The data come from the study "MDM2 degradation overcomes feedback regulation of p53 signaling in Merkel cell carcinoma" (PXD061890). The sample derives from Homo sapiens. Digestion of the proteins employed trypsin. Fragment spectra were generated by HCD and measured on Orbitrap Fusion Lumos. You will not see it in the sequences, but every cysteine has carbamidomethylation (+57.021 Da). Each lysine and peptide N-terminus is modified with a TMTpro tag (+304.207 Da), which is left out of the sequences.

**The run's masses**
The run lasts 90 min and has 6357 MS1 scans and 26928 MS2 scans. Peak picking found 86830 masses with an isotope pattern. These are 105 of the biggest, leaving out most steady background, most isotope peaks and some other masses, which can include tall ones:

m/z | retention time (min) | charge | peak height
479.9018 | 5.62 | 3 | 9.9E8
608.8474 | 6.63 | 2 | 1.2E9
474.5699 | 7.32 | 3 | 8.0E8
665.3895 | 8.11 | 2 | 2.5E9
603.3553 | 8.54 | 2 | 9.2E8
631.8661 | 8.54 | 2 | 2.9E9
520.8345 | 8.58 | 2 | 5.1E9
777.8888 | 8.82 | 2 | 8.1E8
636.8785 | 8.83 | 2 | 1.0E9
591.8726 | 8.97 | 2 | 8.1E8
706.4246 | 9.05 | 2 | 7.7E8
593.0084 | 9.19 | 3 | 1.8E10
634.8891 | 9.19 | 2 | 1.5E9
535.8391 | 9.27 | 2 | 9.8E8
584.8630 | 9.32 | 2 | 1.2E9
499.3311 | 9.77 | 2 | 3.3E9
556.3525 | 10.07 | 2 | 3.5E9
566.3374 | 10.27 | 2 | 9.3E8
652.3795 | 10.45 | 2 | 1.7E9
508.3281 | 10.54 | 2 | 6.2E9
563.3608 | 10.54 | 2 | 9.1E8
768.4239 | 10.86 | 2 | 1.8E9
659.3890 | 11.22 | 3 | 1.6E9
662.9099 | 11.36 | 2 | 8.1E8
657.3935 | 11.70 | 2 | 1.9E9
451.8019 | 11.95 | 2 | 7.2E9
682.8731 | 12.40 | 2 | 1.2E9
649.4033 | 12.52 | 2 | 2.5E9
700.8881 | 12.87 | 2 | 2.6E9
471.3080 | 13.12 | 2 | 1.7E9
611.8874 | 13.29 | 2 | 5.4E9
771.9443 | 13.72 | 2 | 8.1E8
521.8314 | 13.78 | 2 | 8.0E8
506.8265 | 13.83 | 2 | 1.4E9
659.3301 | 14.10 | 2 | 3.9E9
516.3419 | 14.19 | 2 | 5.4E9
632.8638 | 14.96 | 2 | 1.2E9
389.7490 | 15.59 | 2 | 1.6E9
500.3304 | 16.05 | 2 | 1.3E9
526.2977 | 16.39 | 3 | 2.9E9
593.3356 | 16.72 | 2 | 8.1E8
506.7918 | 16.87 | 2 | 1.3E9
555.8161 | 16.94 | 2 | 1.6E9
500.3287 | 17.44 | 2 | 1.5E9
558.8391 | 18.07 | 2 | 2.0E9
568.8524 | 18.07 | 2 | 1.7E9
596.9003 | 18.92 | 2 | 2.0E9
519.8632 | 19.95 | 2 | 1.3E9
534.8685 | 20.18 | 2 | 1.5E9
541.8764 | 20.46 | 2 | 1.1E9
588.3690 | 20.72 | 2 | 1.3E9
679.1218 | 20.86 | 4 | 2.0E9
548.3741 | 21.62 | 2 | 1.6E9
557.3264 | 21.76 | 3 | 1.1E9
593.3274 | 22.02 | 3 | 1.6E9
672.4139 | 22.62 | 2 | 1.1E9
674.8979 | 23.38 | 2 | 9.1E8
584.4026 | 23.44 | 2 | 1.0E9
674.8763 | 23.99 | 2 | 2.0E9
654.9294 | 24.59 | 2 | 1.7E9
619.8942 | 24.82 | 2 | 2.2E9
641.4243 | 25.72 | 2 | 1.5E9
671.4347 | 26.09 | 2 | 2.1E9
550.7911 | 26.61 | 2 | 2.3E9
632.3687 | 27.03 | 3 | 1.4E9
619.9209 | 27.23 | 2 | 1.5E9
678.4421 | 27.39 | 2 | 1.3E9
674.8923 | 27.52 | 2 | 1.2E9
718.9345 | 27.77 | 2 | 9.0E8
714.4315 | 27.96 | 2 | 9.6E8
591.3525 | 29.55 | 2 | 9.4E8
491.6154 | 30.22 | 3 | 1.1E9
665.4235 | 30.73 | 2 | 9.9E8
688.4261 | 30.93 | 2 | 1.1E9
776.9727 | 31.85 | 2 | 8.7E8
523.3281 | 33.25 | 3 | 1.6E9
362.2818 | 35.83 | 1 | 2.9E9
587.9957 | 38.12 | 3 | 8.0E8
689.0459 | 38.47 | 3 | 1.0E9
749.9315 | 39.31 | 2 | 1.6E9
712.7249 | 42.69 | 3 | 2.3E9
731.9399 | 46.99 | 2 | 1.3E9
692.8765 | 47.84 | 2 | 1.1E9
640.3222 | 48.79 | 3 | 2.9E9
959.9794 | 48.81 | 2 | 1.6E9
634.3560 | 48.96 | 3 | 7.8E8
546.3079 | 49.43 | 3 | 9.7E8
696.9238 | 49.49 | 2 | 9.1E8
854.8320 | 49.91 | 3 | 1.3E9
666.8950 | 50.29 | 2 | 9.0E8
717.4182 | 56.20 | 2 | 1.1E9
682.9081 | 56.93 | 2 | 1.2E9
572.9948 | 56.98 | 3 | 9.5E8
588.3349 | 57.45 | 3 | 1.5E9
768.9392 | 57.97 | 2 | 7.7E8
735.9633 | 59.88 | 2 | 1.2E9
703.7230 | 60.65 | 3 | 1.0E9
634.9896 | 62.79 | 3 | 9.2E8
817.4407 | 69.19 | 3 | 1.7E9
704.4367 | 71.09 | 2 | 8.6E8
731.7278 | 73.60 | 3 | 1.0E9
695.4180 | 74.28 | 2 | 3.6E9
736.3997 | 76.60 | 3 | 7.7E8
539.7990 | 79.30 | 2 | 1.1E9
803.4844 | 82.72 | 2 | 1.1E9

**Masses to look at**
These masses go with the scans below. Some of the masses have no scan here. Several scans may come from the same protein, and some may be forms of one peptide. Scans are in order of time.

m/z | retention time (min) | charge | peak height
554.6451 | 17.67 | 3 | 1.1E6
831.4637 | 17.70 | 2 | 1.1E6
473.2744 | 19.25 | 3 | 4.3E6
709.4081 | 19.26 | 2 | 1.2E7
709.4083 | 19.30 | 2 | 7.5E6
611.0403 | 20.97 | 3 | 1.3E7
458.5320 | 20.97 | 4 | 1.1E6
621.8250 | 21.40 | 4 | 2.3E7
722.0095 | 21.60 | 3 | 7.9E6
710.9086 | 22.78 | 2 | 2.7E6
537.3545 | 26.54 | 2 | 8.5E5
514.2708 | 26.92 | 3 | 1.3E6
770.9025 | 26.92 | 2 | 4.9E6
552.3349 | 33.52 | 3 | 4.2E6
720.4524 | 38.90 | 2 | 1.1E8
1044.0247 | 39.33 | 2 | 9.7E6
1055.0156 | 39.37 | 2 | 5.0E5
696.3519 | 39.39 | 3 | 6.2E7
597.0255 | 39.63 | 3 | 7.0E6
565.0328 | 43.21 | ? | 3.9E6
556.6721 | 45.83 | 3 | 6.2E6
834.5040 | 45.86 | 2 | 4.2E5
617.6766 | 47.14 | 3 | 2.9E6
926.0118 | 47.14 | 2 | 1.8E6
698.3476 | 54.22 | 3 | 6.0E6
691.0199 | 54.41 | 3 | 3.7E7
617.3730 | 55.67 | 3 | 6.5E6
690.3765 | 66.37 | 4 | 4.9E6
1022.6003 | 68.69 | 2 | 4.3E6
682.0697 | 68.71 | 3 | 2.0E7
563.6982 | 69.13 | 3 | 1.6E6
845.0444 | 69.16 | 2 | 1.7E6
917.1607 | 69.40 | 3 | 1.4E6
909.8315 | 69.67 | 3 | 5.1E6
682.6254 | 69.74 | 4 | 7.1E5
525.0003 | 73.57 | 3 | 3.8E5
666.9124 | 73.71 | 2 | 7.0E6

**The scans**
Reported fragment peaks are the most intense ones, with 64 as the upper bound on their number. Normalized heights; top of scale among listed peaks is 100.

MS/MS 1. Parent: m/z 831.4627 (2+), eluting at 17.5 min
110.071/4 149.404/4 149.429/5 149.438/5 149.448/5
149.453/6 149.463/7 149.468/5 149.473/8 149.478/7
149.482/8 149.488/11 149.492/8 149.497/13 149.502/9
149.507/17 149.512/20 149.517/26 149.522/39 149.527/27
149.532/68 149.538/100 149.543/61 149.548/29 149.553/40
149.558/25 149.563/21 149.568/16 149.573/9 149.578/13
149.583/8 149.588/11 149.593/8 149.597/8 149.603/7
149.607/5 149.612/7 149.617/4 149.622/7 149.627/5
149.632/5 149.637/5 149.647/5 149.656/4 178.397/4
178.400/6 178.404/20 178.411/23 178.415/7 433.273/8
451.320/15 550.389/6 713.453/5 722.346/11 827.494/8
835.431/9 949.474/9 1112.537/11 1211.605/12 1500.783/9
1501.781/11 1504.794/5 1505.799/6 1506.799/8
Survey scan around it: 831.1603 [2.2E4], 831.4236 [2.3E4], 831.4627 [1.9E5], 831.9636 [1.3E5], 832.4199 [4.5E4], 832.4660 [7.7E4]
Ranking:
1) QCEINYVK 0.90
Annotated peaks: y1 451.320, y2 550.389, y3 713.453, y4 827.494, b1 433.273, b3 722.346, b4 835.431, b5 949.474, b6 1112.537, b7 1211.605

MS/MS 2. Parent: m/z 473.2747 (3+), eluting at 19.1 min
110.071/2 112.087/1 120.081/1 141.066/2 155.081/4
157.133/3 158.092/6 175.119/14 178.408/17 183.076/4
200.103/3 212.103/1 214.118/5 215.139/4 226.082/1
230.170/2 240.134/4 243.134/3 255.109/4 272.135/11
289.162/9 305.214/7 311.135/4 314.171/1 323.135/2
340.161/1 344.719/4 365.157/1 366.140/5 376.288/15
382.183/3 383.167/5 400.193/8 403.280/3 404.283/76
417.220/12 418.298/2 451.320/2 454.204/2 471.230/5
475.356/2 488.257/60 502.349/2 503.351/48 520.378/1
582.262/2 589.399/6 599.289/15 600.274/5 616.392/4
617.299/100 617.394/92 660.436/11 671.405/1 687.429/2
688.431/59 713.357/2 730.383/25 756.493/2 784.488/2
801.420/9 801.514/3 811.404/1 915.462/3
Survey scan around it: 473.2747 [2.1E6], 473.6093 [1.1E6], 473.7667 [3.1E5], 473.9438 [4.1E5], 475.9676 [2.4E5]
Ranking:
1) VVNALEAQNR 0.99
Annotated peaks: y1 175.119, y2 289.162, y3 417.220, y4 488.257, y5 617.299, y6 730.383, y7 801.420, y8 915.462, b1 404.283, b2 503.351, b3 617.394, b4 688.431, b5 801.514, y1-17 158.092, y2-17 272.135, y3-17 400.193, y4-17 471.230, y5-18 599.289, y5-17 600.274, y6-17 713.357, b4-17 671.405, b5-17 784.488, a1 376.288, a2 475.356, a3 589.399, a4 660.436, internal AQ 200.103, internal VN 214.118, internal LE-28 215.139, internal LE 243.134, internal ALE 314.171, immonium R-17 112.087, cleaved tag 305.214

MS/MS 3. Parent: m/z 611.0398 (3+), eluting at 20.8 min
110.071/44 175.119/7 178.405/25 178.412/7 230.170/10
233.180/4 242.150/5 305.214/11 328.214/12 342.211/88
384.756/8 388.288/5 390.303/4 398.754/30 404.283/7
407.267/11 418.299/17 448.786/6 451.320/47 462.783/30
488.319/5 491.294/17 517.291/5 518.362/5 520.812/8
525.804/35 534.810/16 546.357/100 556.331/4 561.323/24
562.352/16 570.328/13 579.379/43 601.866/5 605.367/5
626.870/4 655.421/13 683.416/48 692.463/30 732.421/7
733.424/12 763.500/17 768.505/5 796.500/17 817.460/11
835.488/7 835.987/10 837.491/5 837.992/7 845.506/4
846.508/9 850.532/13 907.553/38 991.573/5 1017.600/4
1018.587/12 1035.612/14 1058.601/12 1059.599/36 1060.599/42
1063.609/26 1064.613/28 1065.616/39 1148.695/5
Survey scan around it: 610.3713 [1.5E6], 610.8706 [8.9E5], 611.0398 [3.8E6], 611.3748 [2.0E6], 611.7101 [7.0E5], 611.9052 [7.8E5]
Ranking:
1) LQHLQGSALQK 0.99
Annotated peaks: y1 451.320, y2 579.379, y3 692.463, y4 763.500, y5 850.532, y6 907.553, y7 1035.612, y8 1148.695, b1 418.299, b2 546.357, b3 683.416, b3^2 342.211, b4 796.500, b4^2 398.754, b5^2 462.783, b6^2 491.294, b7^2 534.810, b8^2 570.328, b9^2 626.870, y2-17 562.352, y7-18 1017.600, y7-17 1018.587, b7-18^2 525.804, b8-18^2 561.323, a1 390.303, a2 518.362, a3 655.421, a4 768.505, precursor-17^3 605.367, internal LQ 242.150, immonium H 110.071, cleaved tag 305.214

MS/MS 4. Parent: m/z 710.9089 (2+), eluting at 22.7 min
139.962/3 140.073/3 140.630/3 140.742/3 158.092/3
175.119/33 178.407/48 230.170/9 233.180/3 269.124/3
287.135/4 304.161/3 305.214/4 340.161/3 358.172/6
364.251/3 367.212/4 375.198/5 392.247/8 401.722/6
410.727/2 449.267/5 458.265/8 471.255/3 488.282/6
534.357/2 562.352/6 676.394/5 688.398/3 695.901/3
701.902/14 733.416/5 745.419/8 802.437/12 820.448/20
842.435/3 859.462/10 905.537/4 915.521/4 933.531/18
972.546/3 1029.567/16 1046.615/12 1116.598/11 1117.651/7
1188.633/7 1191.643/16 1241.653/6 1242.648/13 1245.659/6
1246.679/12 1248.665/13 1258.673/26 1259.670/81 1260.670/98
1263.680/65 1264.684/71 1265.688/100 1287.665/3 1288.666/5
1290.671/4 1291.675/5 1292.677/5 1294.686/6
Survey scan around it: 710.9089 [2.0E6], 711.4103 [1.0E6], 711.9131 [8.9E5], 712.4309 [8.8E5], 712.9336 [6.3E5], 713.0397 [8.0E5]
Ranking:
1) SGLNGSILAER 0.99
Annotated peaks: y1 175.119, y2 304.161, y3 375.198, y4 488.282, y6 688.398, y7 745.419, y8 859.462, y9 972.546, y10 1029.567, b1 392.247, b2 449.267, b3 562.352, b4 676.394, b5 733.416, b6 820.448, b7 933.531, b8 1046.615, b9 1117.651, y1-17 158.092, y2-17 287.135, y3-17 358.172, y4-17 471.255, y8-17 842.435, b6-18 802.437, b7-18 915.521, a1 364.251, a3 534.357, a7 905.537, precursor-18^2 701.902, cleaved tag 305.214

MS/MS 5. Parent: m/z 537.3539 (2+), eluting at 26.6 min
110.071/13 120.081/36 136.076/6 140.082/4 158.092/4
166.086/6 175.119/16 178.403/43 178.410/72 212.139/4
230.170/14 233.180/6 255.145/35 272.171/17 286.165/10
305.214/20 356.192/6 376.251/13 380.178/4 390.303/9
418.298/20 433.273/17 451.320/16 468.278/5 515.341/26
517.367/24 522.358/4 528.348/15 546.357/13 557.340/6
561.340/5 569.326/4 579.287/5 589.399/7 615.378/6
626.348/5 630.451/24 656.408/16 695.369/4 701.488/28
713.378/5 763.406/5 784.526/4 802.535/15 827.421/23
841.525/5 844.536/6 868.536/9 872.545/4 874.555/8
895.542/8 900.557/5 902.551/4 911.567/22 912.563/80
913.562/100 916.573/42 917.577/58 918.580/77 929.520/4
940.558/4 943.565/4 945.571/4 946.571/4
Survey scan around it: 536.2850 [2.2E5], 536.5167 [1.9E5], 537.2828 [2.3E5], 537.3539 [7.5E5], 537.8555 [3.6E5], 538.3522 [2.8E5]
Ranking:
1) IVLATPR 0.99
Annotated peaks: y1 175.119, y2 272.171, y5 557.340, y6 656.408, b1 418.298, b2 517.367, b3 630.451, b4 701.488, b5 802.535, y1-17 158.092, y2-17 255.145, y3-17 356.192, b5-18 784.526, a1 390.303, precursor-18^2 528.348, cleaved tag 305.214

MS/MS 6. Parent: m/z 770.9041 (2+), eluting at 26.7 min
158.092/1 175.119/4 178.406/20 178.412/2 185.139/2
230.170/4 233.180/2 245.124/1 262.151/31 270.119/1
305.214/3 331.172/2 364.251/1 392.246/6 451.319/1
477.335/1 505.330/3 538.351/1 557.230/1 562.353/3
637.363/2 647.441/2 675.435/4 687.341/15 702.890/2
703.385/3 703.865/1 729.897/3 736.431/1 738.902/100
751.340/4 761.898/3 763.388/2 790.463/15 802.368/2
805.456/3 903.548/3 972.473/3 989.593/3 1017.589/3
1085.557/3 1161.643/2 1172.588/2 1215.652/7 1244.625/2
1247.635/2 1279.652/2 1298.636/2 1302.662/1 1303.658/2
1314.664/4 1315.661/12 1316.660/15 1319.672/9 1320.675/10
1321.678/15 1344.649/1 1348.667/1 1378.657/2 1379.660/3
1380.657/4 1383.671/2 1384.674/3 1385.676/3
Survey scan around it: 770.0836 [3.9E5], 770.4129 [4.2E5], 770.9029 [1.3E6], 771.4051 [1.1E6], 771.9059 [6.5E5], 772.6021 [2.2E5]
Ranking:
1) SLGLDINM(ox)DSR 0.99
Annotated peaks: y1 175.119, y2 262.151, y6 751.340, b1 392.246, b2 505.330, b3 562.353, b4 675.435, b5 790.463, b6 903.548, b7 1017.589, b9 1279.652, y1-17 158.092, y2-17 245.124, y6-64 687.341, y7-64 802.368, y9-64 972.473, y10-64 1085.557, b9-64 1215.652, b10-18 1348.667, a1 364.251, a2 477.335, a4 647.441, a7 989.593, precursor-64^2 738.902, precursor-18^2 761.898, cleaved tag 305.214

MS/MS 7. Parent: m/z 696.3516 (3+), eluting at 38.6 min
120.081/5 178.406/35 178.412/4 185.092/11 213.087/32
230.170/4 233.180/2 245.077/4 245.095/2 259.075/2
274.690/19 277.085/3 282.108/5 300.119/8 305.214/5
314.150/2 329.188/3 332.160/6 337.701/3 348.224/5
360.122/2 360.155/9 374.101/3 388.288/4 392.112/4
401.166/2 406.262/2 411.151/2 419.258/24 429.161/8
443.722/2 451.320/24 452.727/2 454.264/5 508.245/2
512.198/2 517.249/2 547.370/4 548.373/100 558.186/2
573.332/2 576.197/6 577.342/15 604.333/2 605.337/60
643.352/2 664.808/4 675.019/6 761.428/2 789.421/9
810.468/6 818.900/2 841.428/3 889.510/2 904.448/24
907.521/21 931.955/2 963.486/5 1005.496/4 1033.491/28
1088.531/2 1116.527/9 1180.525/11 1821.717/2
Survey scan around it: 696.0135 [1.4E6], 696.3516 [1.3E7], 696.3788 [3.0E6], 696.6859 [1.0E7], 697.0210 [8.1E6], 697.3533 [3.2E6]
Ranking:
1) NWPSDEM(ox)PDFPK 0.99
Annotated peaks: y1 451.320, y2 548.373, y2^2 274.690, y3^2 348.224, y4 810.468, y5 907.521, y5^2 454.264, b1 419.258, b2 605.337, b4 789.421, b5 904.448, b6 1033.491, b7 1180.525, y5-18 889.510, b7-64 1116.527, a2 577.342, a4 761.428, a6 1005.496, precursor-64^3 675.019, internal PS 185.092, internal PD 213.087, internal DE 245.077, internal M(ox)P 245.095, internal EM(ox)-18 259.075, internal EM(ox) 277.085, internal PSD-18 282.108, internal PSD 300.119, internal M(ox)PD 360.122, internal PDF 360.155, internal DEM(ox)-18 374.101, internal DEM(ox) 392.112, internal PSDE 429.161, internal PSDEM(ox) 576.197, immonium F 120.081, cleaved tag 305.214

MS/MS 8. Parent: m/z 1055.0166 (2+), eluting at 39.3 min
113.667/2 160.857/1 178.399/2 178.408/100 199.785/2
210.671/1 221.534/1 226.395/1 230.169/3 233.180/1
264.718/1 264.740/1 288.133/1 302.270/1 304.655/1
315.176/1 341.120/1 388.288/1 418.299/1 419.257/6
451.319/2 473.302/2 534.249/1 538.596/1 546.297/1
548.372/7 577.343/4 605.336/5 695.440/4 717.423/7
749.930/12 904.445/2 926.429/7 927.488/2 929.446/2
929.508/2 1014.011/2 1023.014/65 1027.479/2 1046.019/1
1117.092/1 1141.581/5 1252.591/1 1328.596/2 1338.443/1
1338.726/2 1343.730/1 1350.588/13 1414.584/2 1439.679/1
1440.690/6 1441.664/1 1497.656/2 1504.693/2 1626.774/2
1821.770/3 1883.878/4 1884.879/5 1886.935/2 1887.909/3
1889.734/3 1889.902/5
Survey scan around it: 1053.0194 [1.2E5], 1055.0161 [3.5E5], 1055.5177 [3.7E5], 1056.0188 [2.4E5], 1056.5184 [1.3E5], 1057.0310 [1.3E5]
Ranking:
1) NWPSDEM(ox)PDFPK, carrying a sodium ion in place of a proton (+21.982 Da) at an undetermined site 0.40
2) none of these 0.60
Annotated peaks: y1 451.319, y2 548.372, y3 695.440, y5 929.508, y10 1504.693, b1 419.257, b2 605.336, b5 904.445, b9 1414.584, y7-64 1141.581, y10-64 1440.690, y11-64 1626.774, b9-64 1350.588, b10-64 1497.656, a2 577.343, precursor-64^2 1023.014

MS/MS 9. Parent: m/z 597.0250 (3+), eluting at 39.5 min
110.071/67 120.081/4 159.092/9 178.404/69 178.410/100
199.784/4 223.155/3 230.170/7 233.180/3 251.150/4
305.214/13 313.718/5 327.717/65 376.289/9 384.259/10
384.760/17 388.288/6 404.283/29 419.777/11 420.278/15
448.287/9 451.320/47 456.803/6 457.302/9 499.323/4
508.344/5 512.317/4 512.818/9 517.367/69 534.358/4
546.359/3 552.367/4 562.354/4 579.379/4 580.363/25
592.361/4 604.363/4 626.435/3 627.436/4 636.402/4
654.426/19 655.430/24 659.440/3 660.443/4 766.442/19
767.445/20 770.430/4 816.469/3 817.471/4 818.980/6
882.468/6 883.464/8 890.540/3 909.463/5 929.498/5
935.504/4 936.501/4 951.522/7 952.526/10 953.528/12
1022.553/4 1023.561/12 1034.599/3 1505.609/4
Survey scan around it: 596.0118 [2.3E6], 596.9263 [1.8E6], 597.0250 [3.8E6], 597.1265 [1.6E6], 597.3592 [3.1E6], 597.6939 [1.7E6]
Ranking:
1) VIHLAGQWEK 0.99
Annotated peaks: y1 451.320, y2 580.363, y3 766.442, y5 951.522, y6 1022.553, b1 404.283, b2 517.367, b3 654.426, b3^2 327.717, b4^2 384.259, b5^2 419.777, b6^2 448.287, b7^2 512.317, y2-18 562.354, a1 376.289, a3 626.435, internal IH-28 223.155, internal IH 251.150, immonium H 110.071, immonium W 159.092, cleaved tag 305.214

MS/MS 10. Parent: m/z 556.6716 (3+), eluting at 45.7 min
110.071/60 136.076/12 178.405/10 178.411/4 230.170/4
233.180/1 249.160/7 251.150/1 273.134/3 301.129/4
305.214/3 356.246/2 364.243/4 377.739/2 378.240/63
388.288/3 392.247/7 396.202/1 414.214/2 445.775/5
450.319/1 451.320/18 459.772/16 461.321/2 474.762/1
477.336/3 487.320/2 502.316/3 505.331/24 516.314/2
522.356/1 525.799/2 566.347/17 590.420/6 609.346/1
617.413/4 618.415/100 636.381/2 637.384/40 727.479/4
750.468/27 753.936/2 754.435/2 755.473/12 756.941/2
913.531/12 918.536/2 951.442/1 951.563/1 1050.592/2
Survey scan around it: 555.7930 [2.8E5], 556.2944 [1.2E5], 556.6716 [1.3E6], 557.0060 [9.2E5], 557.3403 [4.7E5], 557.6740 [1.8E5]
Ranking:
1) SILHYIADK 0.99
Annotated peaks: y1 451.320, y2 566.347, y3 637.384, y4 750.468, y5 913.531, y6 1050.592, y6^2 525.799, b1 392.247, b2 505.331, b3 618.415, b4 755.473, b4^2 378.240, b5 918.536, b5^2 459.772, b6^2 516.314, b8^2 609.346, b2-18 487.320, a2 477.336, a3 590.420, a4 727.479, internal LH 251.150, internal HY-28 273.134, internal HY 301.129, internal LHY 414.214, immonium H 110.071, immonium Y 136.076, cleaved tag 305.214

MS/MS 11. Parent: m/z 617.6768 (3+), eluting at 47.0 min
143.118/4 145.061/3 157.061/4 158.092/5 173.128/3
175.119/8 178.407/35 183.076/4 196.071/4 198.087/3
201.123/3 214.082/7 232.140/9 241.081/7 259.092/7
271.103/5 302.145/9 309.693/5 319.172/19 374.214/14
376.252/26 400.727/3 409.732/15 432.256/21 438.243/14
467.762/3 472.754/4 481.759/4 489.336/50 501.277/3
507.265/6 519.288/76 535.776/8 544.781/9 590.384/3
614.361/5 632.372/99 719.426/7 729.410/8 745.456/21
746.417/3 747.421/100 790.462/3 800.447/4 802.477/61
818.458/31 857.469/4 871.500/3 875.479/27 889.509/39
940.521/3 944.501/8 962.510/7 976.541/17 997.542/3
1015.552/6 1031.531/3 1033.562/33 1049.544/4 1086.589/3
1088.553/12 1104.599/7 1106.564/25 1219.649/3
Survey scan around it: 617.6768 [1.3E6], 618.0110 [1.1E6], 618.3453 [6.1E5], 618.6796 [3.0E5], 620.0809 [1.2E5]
Ranking:
1) ALEEAGSSGILSLSGR 0.99
Annotated peaks: y1 175.119, y2 232.140, y3 319.172, y4 432.256, y5 519.288, y6 632.372, y7 745.456, y8 802.477, y9 889.509, y10 976.541, y11 1033.562, y12 1104.599, b1 376.252, b2 489.336, b4 747.421, b5 818.458, b6 875.479, b7 962.510, b8 1049.544, b9 1106.564, b10 1219.649, y1-17 158.092, y3-17 302.145, y5-18 501.277, y6-18 614.361, y9-18 871.500, y11-18 1015.552, y12-18 1086.589, b4-18 729.410, b5-18 800.447, b6-18 857.469, b7-18 944.501, b8-18 1031.531, b9-18 1088.553, a3 590.384, a4 719.426, a5 790.462, internal GS 145.061, internal LS-28 173.128, internal LS 201.123, internal EE-18 241.081, internal EE 259.092

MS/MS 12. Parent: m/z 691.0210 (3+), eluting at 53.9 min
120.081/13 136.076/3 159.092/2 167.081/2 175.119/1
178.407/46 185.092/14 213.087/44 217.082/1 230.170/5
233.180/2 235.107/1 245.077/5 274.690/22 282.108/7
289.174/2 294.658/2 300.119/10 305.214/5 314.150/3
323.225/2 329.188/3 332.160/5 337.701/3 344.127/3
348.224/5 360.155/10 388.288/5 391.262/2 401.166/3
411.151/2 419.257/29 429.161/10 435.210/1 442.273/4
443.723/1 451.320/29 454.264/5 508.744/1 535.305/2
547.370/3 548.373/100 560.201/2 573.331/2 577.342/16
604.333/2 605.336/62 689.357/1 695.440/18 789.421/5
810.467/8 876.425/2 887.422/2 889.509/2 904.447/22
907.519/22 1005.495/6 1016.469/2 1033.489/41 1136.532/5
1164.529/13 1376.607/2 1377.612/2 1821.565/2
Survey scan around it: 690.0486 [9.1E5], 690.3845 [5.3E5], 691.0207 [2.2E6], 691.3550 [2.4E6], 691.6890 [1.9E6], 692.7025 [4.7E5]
Relative to scan 7, this peptide measures about 15.99 Da lighter. Recurring here: scan 7's b6, y1, y2, y2^2, y3^2, y4, y5 and y5^2. Shifted by that mass: scan 7's b7 to 1164.529.
Ranking:
1) NWPSDEMPDFPK 0.99
Annotated peaks: y1 451.320, y2 548.373, y2^2 274.690, y3 695.440, y3^2 348.224, y4 810.467, y5 907.519, y5^2 454.264, b1 419.257, b2 605.336, b4 789.421, b5 904.447, b6 1033.489, b7 1164.529, b9 1376.607, y5-18 889.509, b5-17 887.422, b6-17 1016.469, a1 391.262, a2 577.342, a6 1005.495, a7 1136.532, internal PS-18 167.081, internal PS 185.092, internal PD 213.087, internal DE-28 217.082, internal DE 245.077, internal PSD-18 282.108, internal PSD 300.119, internal MPD 344.127, internal PDF 360.155, internal PSDE 429.161, internal PSDEM 560.201, immonium F 120.081, immonium W 159.092, cleaved tag 305.214, b9 13C 1377.612

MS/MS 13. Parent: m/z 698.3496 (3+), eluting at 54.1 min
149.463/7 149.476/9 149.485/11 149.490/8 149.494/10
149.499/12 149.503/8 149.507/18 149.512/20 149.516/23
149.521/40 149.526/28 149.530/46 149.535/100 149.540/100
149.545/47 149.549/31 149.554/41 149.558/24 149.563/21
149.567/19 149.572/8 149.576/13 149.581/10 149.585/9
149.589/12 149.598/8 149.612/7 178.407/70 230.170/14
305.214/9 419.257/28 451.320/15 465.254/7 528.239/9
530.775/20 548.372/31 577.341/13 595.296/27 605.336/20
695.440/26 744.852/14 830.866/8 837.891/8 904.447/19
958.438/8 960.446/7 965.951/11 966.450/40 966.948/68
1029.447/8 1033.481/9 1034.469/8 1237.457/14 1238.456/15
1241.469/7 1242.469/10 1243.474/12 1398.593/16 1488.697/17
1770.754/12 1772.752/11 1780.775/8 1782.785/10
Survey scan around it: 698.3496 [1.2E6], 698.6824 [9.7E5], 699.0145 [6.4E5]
Compared with scan 12, this peptide measures about 21.99 Da heavier. The peaks in common include that scan's b1, b2, b5, b6, y1, y2 and y3. Shifted by that mass, divided by the ion's charge: that scan's b9 to 1398.593, y5^2 to 465.254.
Ranking:
1) NWPSDEMPDFPK, carrying a sodium ion in place of a proton (+21.982 Da) at an undetermined site 0.90
Annotated peaks: y1 451.320, y2 548.372, y3 695.440, y5^2 465.254, y6^2 530.775, y7^2 595.296, y10 1488.697, y10^2 744.852, y11^2 837.891, b1 419.257, b2 605.336, b5 904.447, b6 1033.481, b9 1398.593, a2 577.341, cleaved tag 305.214

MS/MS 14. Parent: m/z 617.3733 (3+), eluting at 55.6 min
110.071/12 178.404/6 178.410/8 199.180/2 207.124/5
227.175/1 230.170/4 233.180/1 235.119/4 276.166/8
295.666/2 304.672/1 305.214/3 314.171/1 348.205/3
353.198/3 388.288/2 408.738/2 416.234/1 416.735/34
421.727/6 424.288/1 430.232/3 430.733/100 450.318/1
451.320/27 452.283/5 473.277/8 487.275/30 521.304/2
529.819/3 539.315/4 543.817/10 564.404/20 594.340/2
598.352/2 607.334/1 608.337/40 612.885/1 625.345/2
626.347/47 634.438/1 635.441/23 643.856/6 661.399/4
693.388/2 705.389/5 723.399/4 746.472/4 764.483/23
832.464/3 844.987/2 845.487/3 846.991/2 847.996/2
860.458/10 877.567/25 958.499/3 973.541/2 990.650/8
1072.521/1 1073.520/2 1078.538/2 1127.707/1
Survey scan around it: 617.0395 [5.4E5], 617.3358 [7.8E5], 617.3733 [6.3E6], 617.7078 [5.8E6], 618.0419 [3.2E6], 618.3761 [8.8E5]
Ranking:
1) FSSPHLLEALK 0.99
Annotated peaks: y1 451.320, y2 564.404, y3 635.441, y4 764.483, y5 877.567, y6 990.650, y7 1127.707, y8^2 612.885, b1 452.283, b2 539.315, b3 626.347, b4 723.399, b5 860.458, b5^2 430.733, b6 973.541, b6^2 487.275, b7^2 543.817, b8^2 608.337, b9^2 643.856, y4-18 746.472, b2-18 521.304, b4-18 705.389, b5-18^2 421.727, a1 424.288, a3 598.352, a5 832.464, internal LL-28 199.180, internal PH-28 207.124, internal LL 227.175, internal PH 235.119, internal LEA 314.171, internal PHL 348.205, immonium H 110.071, cleaved tag 305.214

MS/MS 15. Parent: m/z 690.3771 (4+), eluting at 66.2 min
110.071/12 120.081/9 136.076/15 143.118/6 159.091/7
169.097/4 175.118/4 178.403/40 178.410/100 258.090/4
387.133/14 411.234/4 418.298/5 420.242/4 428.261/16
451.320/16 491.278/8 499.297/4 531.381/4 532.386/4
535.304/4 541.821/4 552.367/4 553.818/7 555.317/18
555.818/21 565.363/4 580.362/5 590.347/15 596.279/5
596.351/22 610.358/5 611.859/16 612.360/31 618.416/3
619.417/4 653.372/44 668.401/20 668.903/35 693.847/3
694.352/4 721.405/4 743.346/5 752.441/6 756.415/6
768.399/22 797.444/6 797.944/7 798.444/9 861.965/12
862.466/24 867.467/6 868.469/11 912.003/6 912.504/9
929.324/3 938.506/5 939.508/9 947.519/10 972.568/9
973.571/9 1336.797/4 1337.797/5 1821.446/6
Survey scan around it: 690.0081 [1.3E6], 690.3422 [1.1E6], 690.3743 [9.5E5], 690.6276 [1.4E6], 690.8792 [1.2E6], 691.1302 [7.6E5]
Ranking:
1) DAVPATLHLLPCEVAVDGPAPVGR 0.99
Annotated peaks: y1 175.118, y4 428.261, y5 499.297, y6 596.351, y7 653.372, y8 768.399, y9 867.467, y10 938.506, b1 420.242, b2 491.278, b3 590.347, b7 972.568, b8^2 555.317, b9^2 611.859, b10^2 668.401, y4-17 411.234, internal PCE 387.133, immonium H 110.071, b8^2 13C 555.818, b7 13C 973.571

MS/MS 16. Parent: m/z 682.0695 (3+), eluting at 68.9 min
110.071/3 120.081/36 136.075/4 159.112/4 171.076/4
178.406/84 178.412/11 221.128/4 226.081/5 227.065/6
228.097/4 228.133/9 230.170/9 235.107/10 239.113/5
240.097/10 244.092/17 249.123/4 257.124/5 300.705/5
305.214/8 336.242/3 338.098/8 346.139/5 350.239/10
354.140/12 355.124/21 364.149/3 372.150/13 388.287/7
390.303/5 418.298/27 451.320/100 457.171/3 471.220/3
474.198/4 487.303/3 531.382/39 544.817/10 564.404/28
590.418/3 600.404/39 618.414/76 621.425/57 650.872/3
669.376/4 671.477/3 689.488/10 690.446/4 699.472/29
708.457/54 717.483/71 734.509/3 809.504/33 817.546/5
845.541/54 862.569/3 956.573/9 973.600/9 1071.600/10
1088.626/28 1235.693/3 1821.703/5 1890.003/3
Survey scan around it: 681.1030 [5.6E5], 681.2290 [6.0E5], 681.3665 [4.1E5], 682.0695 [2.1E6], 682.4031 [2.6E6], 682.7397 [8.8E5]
Ranking:
1) LLSVQQDFTSGLK 0.99
Annotated peaks: y1 451.320, y2 564.404, y3 621.425, y4 708.457, y5 809.504, y6 956.573, y7 1071.600, b1 418.298, b2 531.382, b3 618.414, b4 717.483, b5 845.541, b6 973.600, b7 1088.626, b8 1235.693, y4-18 690.446, b3-18 600.404, b4-18 699.472, a1 390.303, a3 590.418, a4 689.488, a5 817.546, internal FT-28 221.128, internal VQ 228.133, internal QD 244.092, internal FT 249.123, internal QQ 257.124, internal DFT-18 346.139, internal DFT 364.149, internal QQD 372.150, internal VQQD 471.220, immonium F 120.081, cleaved tag 305.214

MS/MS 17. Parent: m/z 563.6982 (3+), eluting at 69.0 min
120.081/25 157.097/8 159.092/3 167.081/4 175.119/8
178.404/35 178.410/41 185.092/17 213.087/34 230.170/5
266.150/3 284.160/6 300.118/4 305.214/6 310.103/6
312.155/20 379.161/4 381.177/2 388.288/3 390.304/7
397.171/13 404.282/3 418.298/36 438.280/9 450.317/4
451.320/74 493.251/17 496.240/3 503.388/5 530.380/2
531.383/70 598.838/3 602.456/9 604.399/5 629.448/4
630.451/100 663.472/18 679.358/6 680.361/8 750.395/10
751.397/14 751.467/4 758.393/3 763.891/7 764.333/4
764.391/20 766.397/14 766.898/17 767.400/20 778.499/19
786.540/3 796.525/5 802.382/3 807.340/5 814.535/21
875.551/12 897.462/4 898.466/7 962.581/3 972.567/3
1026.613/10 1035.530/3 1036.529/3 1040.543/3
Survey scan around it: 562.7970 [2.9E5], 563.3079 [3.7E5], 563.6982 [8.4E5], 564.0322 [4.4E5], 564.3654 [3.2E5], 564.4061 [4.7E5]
Ranking:
1) LIVPSPDVLK 0.99
Annotated peaks: y1 451.320, y3 663.472, y4 778.499, y5 875.551, y5^2 438.280, y6 962.581, b1 418.298, b2 531.383, b3 630.451, b5 814.535, b7 1026.613, b5-18 796.525, a1 390.304, a2 503.388, a3 602.456, a5 786.540, internal PS-28 157.097, internal PS-18 167.081, internal PS 185.092, internal PD 213.087, internal VPS-18 266.150, internal VPS 284.160, internal SPD 300.118, internal PDV 312.155, internal PSPD 397.171, internal PSPDV 496.240, cleaved tag 305.214

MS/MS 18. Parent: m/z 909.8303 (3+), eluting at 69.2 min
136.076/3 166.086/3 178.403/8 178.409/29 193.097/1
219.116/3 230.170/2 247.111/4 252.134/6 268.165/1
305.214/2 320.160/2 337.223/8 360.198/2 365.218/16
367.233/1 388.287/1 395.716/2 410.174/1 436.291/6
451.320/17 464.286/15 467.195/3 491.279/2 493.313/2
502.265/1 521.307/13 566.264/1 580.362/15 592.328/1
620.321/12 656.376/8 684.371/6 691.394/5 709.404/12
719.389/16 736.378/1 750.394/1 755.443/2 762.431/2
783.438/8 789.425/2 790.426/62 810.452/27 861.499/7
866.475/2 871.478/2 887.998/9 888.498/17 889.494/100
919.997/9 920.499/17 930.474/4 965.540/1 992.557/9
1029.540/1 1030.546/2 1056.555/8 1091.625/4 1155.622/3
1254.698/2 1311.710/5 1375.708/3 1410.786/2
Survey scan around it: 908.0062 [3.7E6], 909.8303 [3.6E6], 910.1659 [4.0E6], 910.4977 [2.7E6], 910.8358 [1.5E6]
Ranking:
1) GEEVAVPPGLVGYVM(ox)VTEEK 0.99
Annotated peaks: y1 451.320, y2 580.362, y3 709.404, y4 810.452, y6 1056.555, y7 1155.622, y9 1375.708, y13^2 871.478, y14^2 919.997, y19^3 789.425, b2 491.279, b3 620.321, b4 719.389, b5 790.426, b6 889.494, y3-18 691.394, y6-64 992.557, y7-64 1091.625, y9-64 1311.710, y10-64 1410.786, y14-64^2 887.998, a3 592.328, a5 762.431, a6 861.499, precursor-64^3 888.498, internal VM(ox)-28 219.116, internal VM(ox) 247.111, internal PPG 252.134, internal AVP 268.165, internal VGY 320.160, internal AVPP 365.218, internal VAVP 367.233, internal YVM(ox) 410.174, internal PPGLV 464.286, internal GYVM(ox) 467.195, internal PPGLVG 521.307, immonium Y 136.076, cleaved tag 305.214, y14^2 13C 920.499

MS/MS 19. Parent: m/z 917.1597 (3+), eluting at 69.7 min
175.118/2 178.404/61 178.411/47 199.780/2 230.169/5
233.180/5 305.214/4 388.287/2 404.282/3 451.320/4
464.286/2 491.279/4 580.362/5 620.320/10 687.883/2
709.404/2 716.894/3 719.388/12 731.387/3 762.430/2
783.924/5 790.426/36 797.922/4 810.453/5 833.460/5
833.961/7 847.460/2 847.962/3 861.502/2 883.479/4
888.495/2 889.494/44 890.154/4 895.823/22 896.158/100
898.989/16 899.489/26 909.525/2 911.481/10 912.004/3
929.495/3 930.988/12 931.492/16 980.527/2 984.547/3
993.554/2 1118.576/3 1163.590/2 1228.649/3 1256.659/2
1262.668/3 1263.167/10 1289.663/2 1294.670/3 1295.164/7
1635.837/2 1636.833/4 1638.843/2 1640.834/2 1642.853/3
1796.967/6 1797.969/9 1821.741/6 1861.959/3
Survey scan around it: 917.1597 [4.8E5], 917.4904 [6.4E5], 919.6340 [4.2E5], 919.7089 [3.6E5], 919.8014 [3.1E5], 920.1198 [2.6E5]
Ranking: unidentified

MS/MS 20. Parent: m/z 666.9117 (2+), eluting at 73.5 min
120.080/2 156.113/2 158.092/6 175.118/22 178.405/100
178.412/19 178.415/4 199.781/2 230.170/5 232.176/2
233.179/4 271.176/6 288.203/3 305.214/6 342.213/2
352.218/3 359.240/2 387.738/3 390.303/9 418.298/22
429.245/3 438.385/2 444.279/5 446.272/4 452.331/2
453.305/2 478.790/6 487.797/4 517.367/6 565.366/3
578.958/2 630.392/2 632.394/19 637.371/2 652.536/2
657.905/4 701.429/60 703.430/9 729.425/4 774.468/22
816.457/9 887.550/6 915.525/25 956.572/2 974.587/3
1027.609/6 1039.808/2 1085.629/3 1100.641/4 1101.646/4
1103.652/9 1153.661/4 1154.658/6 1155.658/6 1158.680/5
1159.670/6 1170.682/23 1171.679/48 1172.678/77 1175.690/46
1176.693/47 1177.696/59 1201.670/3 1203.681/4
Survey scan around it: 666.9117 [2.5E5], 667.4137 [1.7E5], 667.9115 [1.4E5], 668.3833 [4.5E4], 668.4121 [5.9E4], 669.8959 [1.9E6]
Ranking:
1) IVDAALSALR 0.99
Annotated peaks: y1 175.118, y2 288.203, y3 359.240, y4 446.272, y6 630.392, y7 701.429, y8 816.457, y9 915.525, b1 418.298, b2 517.367, b3 632.394, b4 703.430, b5 774.468, b6 887.550, b7 974.587, y1-17 158.092, y2-17 271.176, y3-17 342.213, y4-17 429.245, b7-18 956.572, b8-18 1027.609, a1 390.303, precursor-18^2 657.905, cleaved tag 305.214

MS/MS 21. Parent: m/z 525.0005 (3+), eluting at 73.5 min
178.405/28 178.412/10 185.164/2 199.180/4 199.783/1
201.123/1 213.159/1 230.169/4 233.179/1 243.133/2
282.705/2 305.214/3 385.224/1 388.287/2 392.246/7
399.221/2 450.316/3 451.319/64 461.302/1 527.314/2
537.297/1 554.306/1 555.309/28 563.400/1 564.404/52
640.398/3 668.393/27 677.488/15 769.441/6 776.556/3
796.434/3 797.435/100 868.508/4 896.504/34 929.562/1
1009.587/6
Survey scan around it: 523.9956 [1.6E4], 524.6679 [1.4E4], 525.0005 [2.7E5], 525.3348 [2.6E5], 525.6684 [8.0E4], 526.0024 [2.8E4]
Ranking:
1) SYLEVLLK 0.99
Annotated peaks: y1 451.319, y2 564.404, y2^2 282.705, y3 677.488, y4 776.556, b1 392.246, b2 555.309, b3 668.393, b4 797.435, b5 896.504, b6 1009.587, b2-18 537.297, a2 527.314, a3 640.398, a4 769.441, a5 868.508, internal VL-28 185.164, internal VL 213.159, internal LE 243.133, cleaved tag 305.214

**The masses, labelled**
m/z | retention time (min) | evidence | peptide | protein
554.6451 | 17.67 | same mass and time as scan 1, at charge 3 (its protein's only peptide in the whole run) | QCEINYVK | FRG1 (rests on one peptide)
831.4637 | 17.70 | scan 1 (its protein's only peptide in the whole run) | QCEINYVK | FRG1 (rests on one peptide)
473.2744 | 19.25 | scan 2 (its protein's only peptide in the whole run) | VVNALEAQNR | MFN1 (rests on one peptide)
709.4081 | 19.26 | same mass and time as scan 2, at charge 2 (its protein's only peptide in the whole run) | VVNALEAQNR | MFN1 (rests on one peptide)
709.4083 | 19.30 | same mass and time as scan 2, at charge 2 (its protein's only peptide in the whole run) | VVNALEAQNR | MFN1 (rests on one peptide)
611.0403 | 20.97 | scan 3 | LQHLQGSALQK | CCDC22
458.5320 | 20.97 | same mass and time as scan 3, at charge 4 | LQHLQGSALQK | CCDC22
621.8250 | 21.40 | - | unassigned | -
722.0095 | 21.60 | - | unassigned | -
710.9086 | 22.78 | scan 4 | SGLNGSILAER | CENPN
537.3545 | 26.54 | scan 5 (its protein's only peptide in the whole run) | IVLATPR | MIS18BP1 (rests on one peptide)
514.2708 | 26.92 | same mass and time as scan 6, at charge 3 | SLGLDINM(ox)DSR | CENPN
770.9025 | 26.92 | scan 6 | SLGLDINM(ox)DSR | CENPN
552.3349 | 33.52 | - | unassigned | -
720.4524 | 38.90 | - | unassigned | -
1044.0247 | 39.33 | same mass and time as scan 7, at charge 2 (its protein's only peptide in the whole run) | NWPSDEM(ox)PDFPK | ARHGAP1 (rests on one peptide)
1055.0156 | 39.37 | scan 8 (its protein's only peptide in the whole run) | NWPSDEM(ox)PDFPK with a sodium ion in place of a proton (+21.982 Da); the site is not settled (only a guess) | ARHGAP1, if the peptide is right (rests on one peptide)
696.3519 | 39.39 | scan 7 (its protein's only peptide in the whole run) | NWPSDEM(ox)PDFPK | ARHGAP1 (rests on one peptide)
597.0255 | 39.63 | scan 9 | VIHLAGQWEK | CCDC22
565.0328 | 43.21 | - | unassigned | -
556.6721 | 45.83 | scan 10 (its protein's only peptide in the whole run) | SILHYIADK | GSTA4 (rests on one peptide)
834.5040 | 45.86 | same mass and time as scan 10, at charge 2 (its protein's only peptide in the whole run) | SILHYIADK | GSTA4 (rests on one peptide)
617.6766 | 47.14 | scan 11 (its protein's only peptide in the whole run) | ALEEAGSSGILSLSGR | LRCH2 (rests on one peptide)
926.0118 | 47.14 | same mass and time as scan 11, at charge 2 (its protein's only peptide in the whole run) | ALEEAGSSGILSLSGR | LRCH2 (rests on one peptide)
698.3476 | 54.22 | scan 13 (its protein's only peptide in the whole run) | NWPSDEMPDFPK with a sodium ion in place of a proton (+21.982 Da) (unlocalised) | ARHGAP1 (rests on one peptide)
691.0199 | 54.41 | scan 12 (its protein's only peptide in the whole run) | NWPSDEMPDFPK | ARHGAP1 (rests on one peptide)
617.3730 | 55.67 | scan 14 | FSSPHLLEALK | CENPN
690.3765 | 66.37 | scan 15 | DAVPATLHLLPCEVAVDGPAPVGR | RNASEH2C
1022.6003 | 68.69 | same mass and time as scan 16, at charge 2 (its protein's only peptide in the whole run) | LLSVQQDFTSGLK | DTNBP1 (rests on one peptide)
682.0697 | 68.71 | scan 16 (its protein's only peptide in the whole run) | LLSVQQDFTSGLK | DTNBP1 (rests on one peptide)
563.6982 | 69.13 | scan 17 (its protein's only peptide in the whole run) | LIVPSPDVLK | BAZ2B (rests on one peptide)
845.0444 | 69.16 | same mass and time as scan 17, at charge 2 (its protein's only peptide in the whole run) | LIVPSPDVLK | BAZ2B (rests on one peptide)
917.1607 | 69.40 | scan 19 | unassigned | -
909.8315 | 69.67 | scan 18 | GEEVAVPPGLVGYVM(ox)VTEEK | RNASEH2C
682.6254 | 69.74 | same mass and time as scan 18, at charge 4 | GEEVAVPPGLVGYVM(ox)VTEEK | RNASEH2C
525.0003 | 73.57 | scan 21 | SYLEVLLK | PDIA6
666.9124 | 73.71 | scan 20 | IVDAALSALR | PDIA6

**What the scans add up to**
- Scans 3 and 9: 2 peptides of Coiled-coil domain-containing protein 22 (CCDC22, O60826). These scans cover residues 152-162 and 414-423 of its 627 residues.
- Scans 4, 6 and 14: 3 peptides of Centromere protein N (CENPN, Q96H22). These scans cover residues 226-236, 277-287 and 297-307 of its 339 residues.
- Scans 15 and 18: 2 peptides of Ribonuclease H2 subunit C (RNASEH2C, Q8TDP1). These scans cover residues 23-46 and 70-89 of its 164 residues.
- Scans 20 and 21: 2 peptides of Protein disulfide-isomerase A6 (PDIA6, Q15084). These scans cover residues 123-132 and 315-322 of its 440 residues.